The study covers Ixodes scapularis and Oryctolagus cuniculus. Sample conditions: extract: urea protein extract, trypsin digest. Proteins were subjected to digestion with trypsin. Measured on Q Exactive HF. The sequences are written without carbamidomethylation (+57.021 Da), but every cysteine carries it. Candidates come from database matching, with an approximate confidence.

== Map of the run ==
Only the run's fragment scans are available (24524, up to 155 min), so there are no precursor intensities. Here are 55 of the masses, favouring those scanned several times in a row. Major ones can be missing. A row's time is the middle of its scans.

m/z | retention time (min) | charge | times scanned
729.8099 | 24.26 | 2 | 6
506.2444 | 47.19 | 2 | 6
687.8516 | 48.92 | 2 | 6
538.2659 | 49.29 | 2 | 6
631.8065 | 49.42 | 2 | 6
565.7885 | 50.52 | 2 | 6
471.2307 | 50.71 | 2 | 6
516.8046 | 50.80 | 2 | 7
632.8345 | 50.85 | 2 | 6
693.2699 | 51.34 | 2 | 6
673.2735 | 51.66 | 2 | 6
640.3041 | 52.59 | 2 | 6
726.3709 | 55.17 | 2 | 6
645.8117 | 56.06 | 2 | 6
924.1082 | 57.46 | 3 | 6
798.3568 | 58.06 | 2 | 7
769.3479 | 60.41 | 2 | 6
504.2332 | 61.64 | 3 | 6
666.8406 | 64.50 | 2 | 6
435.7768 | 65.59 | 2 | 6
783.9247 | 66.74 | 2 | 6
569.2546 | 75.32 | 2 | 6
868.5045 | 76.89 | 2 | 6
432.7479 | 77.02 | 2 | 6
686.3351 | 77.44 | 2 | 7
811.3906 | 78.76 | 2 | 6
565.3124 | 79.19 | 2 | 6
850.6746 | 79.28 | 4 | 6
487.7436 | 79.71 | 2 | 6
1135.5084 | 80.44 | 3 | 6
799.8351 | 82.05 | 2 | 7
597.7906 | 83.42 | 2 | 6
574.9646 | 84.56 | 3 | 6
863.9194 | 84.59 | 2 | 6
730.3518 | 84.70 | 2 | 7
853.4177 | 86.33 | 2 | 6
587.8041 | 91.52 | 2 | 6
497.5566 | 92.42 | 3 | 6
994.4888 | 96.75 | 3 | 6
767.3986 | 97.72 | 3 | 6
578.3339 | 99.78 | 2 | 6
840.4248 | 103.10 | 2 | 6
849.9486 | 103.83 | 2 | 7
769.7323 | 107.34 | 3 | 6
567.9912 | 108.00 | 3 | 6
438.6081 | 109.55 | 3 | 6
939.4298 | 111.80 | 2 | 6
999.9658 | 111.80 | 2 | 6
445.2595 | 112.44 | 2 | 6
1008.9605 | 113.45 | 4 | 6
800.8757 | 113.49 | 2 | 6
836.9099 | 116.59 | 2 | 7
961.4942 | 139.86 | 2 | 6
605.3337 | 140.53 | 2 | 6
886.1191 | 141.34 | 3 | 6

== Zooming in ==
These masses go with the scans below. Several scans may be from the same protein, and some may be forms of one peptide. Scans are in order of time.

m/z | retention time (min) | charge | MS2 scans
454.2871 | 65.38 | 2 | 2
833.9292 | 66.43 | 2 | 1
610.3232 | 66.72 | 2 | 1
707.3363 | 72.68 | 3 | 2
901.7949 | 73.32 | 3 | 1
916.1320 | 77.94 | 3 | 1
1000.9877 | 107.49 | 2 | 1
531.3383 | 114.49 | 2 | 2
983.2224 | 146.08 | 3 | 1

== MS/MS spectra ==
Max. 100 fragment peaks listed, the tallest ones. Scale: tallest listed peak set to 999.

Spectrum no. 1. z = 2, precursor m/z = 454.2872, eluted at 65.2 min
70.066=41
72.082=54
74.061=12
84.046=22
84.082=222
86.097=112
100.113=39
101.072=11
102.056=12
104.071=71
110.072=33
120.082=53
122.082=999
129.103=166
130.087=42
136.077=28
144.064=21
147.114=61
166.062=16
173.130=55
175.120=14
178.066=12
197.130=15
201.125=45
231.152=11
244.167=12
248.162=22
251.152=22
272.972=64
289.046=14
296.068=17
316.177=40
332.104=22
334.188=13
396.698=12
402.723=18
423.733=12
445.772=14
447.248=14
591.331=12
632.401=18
First choice: KFASILTK 0.55
Peak annotations:
mz,ion
74.06,imm(T)
84.08,imm(K-NH3)
86.10,imm(L/I)
120.08,imm(F)
129.10,y1-H2O+
130.09,y1-NH3+
147.11,y1+
248.16,y2+
445.77,p-NH3++
632.40,y6+

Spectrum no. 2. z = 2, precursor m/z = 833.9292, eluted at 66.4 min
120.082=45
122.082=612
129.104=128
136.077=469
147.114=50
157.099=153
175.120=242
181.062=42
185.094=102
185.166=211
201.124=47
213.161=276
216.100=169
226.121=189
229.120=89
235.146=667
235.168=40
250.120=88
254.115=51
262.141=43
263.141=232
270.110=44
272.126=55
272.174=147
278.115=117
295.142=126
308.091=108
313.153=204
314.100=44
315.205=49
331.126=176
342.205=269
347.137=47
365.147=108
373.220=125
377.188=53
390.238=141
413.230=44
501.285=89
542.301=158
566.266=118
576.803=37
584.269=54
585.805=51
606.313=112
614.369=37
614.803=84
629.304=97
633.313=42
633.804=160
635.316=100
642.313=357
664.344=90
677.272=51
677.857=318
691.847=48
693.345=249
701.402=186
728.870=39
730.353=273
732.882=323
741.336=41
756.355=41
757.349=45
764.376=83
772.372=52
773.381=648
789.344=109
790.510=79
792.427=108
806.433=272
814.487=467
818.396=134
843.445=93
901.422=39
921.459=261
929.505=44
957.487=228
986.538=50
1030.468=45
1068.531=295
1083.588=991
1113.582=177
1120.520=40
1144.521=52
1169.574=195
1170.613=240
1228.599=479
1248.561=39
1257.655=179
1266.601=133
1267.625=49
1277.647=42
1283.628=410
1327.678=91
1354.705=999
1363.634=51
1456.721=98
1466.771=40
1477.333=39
First choice: SPQPSSPGDLSLQTPR 0.99
Peak annotations:
mz,ion
157.10,a2+
175.12,y1+
185.09,b2+
254.12,int PSS-H2O
270.11,int PGD
272.13,int PSS
272.17,y2+
295.14,b3-H2O+
313.15,b3+
373.22,y3+
501.29,y4+
542.30,y10++
566.27,b6-H2O+
576.80,y11-H2O++
584.27,b6+
585.81,y11++
614.37,y5+
677.86,y13++
701.40,y6+
732.88,y14-H2O++
814.49,y7+
929.51,y8+
986.54,y9+
1083.59,y10+
1170.61,y11+
1257.66,y12+
1354.71,y13+

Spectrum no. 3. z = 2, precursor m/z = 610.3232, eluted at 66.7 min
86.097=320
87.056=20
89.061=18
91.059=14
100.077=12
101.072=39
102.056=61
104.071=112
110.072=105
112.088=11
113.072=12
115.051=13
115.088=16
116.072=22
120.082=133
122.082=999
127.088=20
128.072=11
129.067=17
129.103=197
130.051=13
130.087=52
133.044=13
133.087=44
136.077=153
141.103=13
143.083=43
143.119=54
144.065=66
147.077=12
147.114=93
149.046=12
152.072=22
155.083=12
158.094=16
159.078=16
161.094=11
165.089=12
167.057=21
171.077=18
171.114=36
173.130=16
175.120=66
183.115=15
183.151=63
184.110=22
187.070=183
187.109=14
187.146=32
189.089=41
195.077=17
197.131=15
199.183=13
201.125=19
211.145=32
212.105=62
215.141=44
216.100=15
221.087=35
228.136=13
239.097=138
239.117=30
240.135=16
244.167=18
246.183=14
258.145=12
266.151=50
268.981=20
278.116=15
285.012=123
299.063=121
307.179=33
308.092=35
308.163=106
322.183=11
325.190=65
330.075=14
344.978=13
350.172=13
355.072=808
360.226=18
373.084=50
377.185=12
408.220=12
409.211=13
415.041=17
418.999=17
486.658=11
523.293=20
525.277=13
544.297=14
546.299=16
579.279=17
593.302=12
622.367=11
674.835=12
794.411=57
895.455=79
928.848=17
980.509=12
First choice: NPITGDVYNVK 0.99
Peak annotations:
mz,ion
86.10,imm(L/I)
87.06,a1+
129.10,y1-H2O+
130.09,y1-NH3+
136.08,imm(Y)
147.11,y1+
184.11,a2+
195.08,b2-NH3+
212.11,b2+
246.18,y2+
307.18,b3-H2O+
308.16,b3-NH3+
325.19,b3+
360.23,y3+
377.19,int VYN
409.21,b4-NH3+
523.29,y4+
544.30,y10-H2O++
622.37,y5+
794.41,y7+
895.46,y8+

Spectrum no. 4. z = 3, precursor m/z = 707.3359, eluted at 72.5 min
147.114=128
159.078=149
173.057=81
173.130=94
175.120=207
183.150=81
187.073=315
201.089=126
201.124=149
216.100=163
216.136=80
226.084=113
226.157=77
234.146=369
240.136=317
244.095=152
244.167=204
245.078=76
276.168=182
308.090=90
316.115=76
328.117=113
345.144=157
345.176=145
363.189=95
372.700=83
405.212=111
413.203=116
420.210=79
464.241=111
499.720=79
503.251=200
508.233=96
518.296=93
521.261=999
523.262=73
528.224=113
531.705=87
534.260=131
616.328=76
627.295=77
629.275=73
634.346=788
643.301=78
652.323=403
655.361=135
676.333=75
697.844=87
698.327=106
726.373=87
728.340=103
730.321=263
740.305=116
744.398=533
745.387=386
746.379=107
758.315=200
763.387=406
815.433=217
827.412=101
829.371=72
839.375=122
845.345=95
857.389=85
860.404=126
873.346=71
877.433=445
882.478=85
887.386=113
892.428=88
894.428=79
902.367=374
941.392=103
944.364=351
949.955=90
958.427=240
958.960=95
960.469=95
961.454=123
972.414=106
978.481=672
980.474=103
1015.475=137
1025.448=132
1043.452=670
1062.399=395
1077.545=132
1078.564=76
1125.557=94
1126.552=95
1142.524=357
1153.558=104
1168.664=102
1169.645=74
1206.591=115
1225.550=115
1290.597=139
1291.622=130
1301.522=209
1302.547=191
First choice: LTDQEANDAFAEAPINSEGK 0.90
Peak annotations:
mz,ion
147.11,y1+
372.70,y7++
420.21,y4+
534.26,y5+
726.37,y7-H2O+
744.40,y7+
815.43,y8+
887.39,b8+
941.39,b9-NH3+
958.43,b9+

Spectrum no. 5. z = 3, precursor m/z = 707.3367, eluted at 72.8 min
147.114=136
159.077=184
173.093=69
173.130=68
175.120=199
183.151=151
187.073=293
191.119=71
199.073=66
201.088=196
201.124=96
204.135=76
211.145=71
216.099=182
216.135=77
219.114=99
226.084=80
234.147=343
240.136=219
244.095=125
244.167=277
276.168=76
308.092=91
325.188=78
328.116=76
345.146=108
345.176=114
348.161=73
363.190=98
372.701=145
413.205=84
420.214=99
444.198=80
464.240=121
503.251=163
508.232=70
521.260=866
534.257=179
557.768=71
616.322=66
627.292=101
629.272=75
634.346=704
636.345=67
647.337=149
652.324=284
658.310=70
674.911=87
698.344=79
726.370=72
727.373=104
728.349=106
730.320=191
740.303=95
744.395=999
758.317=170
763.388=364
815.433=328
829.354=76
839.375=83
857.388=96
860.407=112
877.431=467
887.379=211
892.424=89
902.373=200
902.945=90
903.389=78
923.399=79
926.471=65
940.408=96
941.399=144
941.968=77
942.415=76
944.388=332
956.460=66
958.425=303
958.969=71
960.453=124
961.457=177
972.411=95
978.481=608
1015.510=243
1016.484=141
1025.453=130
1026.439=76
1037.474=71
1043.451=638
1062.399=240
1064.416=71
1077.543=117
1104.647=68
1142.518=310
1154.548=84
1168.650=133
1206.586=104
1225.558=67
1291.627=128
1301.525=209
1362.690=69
Same precursor as scan 4 and at about the same time. Recurring here: that scan's b8+, b9+, y1+, y4+, y5+, y7+, y7++ and y8+.
First choice: LTDQEANDAFAEAPINSEGK 0.99
Peak annotations:
mz,ion
147.11,y1+
204.14,y2+
325.19,int PIN
345.15,int TDQ
348.16,int FAE
372.70,y7++
420.21,y4+
534.26,y5+
647.34,y6+
658.31,b6+
727.37,y7-NH3+
744.40,y7+
815.43,y8+
887.38,b8+
926.47,y9-H2O+
940.41,b9-H2O+
941.40,b9-NH3+
958.43,b9+
1015.51,y10+

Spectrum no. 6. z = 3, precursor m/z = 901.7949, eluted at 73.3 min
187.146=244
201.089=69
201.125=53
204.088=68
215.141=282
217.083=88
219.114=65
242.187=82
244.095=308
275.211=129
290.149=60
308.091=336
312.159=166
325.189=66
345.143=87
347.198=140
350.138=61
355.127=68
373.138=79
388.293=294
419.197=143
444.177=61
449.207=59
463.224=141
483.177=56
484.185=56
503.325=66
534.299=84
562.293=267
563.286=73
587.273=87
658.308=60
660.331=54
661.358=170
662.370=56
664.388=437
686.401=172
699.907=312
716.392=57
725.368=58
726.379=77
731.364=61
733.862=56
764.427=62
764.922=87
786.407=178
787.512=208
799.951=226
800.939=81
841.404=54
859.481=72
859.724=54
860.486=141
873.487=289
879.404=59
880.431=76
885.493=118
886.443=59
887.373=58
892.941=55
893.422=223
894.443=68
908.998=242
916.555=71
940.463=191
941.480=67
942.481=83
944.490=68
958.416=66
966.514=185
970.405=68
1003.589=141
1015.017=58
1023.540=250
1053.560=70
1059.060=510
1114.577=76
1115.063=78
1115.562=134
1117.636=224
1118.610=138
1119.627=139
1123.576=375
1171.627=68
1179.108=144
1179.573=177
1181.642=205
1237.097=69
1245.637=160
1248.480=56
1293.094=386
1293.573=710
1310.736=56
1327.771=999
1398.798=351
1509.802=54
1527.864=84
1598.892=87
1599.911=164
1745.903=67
Against scan 5, this peptide measures about 583.37 Da heavier. The peaks in common include scan 5's b6+, b8+ and b9+. Moved by the same mass, divided by the ion's charge: that scan's y2+ to 787.51 (y7+ here), y4+ to 1003.59 (y9+ here), y5+ to 1117.64 (y10+ here), y7+ to 1327.77 (y12+ here), y7++ to 664.39 (y12++ here).
First choice: LTDQEANDAFAEAPINSEGKVDLKK 0.99
Peak annotations:
mz,ion
187.15,a2+
201.09,int EA
215.14,b2+
217.08,int TD
219.11,int AF
242.19,int LK
244.10,int DQ
275.21,y2+
312.16,b3-H2O+
325.19,int PIN
345.14,int TDQ
355.13,int DQE-H2O
373.14,int DQE
388.29,y3+
419.20,int AFAE
444.18,int DQEA
503.33,y4+
587.27,b5+
658.31,b6+
664.39,y12++
699.91,y13++
764.43,y14++
764.92,y14++ iso1
787.51,y7+
799.95,y15++
873.49,y16++
887.37,b8+
909.00,y17++
916.56,y8+
958.42,b9+
966.51,y18++
1003.59,y9+
1015.02,y19-NH3++
1023.54,y19++
1059.06,y20++
1114.58,y21-H2O++
1115.06,y21-NH3++
1115.56,y21-NH3++ iso1
1117.64,y10+
1123.58,y21++
1179.11,y22-NH3++
1310.74,y12-NH3+
1327.77,y12+
1398.80,y13+
1527.86,y14+
1598.89,y15+

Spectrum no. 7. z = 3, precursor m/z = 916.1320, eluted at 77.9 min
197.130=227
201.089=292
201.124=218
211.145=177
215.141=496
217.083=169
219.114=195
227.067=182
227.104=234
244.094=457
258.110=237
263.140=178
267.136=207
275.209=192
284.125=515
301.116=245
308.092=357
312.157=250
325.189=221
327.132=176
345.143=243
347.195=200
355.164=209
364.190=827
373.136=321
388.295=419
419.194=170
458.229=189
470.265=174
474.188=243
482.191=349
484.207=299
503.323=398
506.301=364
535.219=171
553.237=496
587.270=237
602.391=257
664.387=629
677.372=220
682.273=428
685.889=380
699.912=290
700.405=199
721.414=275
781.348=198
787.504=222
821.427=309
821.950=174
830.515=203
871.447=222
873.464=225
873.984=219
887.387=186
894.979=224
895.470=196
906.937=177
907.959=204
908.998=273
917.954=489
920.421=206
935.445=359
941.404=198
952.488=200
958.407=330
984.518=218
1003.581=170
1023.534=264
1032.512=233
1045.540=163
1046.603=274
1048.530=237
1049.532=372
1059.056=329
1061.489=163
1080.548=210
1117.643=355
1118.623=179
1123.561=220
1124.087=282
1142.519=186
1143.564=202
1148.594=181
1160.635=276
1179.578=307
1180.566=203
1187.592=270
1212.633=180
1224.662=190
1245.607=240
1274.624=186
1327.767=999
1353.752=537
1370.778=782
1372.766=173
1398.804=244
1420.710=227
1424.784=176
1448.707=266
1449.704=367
First choice: LTDQEANDAFAEAPINSEGK(carb)VDLKK 0.50
Peak annotations:
mz,ion
197.13,b2-H2O+
215.14,b2+
275.21,y2+
301.12,int AND
312.16,b3-H2O+
325.19,int PIN
327.13,int TDQ-H2O
345.14,int TDQ
373.14,int DQE
388.30,y3+
419.19,int AFAE
458.23,b4+
474.19,int TDQE
503.32,y4+
587.27,b5+
602.39,y5+
677.37,y12-NH3++
685.89,y12++
721.41,y13++
830.52,y7+
887.39,b8+
894.98,y16++
941.40,b9-NH3+
958.41,b9+
1046.60,y9+
1080.55,y20++
1160.64,y10+
1353.75,y12-NH3+
1370.78,y12+
1424.78,y13-NH3+

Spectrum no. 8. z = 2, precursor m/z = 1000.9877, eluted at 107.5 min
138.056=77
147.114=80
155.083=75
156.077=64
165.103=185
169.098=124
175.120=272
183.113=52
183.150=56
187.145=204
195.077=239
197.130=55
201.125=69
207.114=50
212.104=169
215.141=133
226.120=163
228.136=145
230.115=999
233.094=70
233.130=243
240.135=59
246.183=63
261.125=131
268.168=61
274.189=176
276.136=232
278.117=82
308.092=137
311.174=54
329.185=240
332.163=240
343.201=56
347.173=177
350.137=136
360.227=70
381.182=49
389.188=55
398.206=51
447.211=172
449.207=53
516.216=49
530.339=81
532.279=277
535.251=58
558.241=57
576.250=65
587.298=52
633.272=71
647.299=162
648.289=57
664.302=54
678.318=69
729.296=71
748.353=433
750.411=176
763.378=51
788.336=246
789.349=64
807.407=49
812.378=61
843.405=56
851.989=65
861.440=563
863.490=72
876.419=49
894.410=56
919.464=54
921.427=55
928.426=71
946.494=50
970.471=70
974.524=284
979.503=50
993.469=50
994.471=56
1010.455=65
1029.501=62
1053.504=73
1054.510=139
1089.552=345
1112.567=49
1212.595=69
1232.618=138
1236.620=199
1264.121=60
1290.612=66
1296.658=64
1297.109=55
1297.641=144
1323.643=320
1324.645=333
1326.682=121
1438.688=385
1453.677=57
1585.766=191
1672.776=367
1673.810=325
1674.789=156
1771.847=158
First choice: TQVSFDSFDILTDEEVR 0.99
Peak annotations:
mz,ion
175.12,y1+
187.15,int LT-CO
197.13,int LT-H2O
212.10,b2-H2O+
215.14,int LT
228.14,int QV
230.12,b2+
274.19,y2+
311.17,b3-H2O+
329.19,b3+
350.14,int SFD
398.21,b4-H2O+
449.21,int VSFD
532.28,y4+
647.30,y5+
678.32,b6+
748.35,y6+
861.44,y7+
894.41,b8-H2O+
974.52,y8+
1089.55,y9+
1236.62,y10+
1323.64,y11+
1324.65,y11+ iso1
1438.69,y12+
1585.77,y13+
1672.78,y14+
1771.85,y15+

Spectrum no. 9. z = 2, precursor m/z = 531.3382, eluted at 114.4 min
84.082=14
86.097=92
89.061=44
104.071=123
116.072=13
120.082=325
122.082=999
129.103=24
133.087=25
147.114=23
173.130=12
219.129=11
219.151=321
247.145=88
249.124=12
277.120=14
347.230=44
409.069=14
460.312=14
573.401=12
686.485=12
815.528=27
First choice: VFELILSLK 0.99
Peak annotations:
mz,ion
84.08,imm(K-NH3)
86.10,imm(L/I)
120.08,imm(F)
129.10,y1-H2O+
147.11,y1+
219.15,a2+
247.15,b2+
249.12,int FE-CO
277.12,int FE
347.23,y3+
460.31,y4+
573.40,y5+
686.49,y6+
815.53,y7+

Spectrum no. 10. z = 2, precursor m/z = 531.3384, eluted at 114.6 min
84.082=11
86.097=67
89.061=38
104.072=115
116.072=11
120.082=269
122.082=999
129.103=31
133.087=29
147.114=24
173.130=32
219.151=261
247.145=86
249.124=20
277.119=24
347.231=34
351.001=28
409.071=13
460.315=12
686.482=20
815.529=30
The same precursor as scan 9 and at about the same time. Recurring here: scan 9's b2+, y1+, y3+, y4+, y6+ and y7+.
First choice: VFELILSLK 0.99
Peak annotations:
mz,ion
84.08,imm(K-NH3)
86.10,imm(L/I)
120.08,imm(F)
129.10,y1-H2O+
147.11,y1+
219.15,a2+
247.15,b2+
347.23,y3+
460.32,y4+
686.48,y6+
815.53,y7+

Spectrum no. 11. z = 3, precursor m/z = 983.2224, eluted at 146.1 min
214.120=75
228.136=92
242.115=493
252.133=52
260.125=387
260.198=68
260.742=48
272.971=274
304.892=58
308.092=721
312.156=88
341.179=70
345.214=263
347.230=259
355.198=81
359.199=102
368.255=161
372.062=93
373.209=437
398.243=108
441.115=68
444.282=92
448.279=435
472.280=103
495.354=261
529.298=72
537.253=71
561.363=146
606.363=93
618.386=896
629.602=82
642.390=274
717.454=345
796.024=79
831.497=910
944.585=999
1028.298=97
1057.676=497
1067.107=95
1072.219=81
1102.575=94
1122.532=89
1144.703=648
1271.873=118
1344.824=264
First choice: STAIVGLTEEFVNLESLSLINVGLTSLK 0.99
Peak annotations:
mz,ion
214.12,int VN
228.14,int NL
242.12,b3-H2O+
260.13,b3+
260.20,y2+
345.21,a4+
347.23,y3+
355.20,b4-H2O+
373.21,b4+
444.28,a5+
448.28,y4+
472.28,b5+
529.30,b6+
561.36,y5+
618.39,y6+
642.39,b7+
717.45,y7+
831.50,y8+
944.59,y9+
1057.68,y10+
1144.70,y11+
1344.82,y13+

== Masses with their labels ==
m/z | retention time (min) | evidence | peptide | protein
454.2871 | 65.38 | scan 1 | KFASILTK (uncertain) | Putative myosin regulatory light chain (A0A4D5RU30), if the peptide is right
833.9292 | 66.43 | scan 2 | SPQPSSPGDLSLQTPR | Microtubule-associated protein Jupiter (A0A4D5RPV7)
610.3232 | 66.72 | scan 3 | NPITGDVYNVK | Microtubule-associated protein Jupiter (A0A4D5RPV7)
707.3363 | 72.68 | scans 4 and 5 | LTDQEANDAFAEAPINSEGK | Putative myosin regulatory light chain (A0A4D5RU30)
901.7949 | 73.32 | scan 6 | LTDQEANDAFAEAPINSEGKVDLKK | Putative myosin regulatory light chain (A0A4D5RU30)
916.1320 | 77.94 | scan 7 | LTDQEANDAFAEAPINSEGK(carb)VDLKK (only a guess) | Putative myosin regulatory light chain (A0A4D5RU30), if the peptide is right
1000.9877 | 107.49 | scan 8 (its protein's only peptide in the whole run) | TQVSFDSFDILTDEEVR | Putative glutaredoxin-3 (A0A4D5RQ29) (rests on one peptide)
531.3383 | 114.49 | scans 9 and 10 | VFELILSLK | Acidic leucine-rich nuclear phosphoprotein 32 family member A (A0A4D5RCU2)
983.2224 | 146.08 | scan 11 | STAIVGLTEEFVNLESLSLINVGLTSLK | Acidic leucine-rich nuclear phosphoprotein 32 family member A (A0A4D5RCU2)

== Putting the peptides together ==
- Scans 2 and 3: 2 peptides of Microtubule-associated protein Jupiter (A0A4D5RPV7). These scans cover residues 86-101 and 188-198 of its 237 residues.
- Scans 4, 5 and 6: 2 peptides of Putative myosin regulatory light chain (A0A4D5RU30). These scans cover residues 187-211 of its 226 residues. Scans 1 and 7 may belong here too.
- Scans 9, 10 and 11: 2 peptides of Acidic leucine-rich nuclear phosphoprotein 32 family member A (A0A4D5RCU2). These scans cover residues 27-54 and 130-138 of its 260 residues.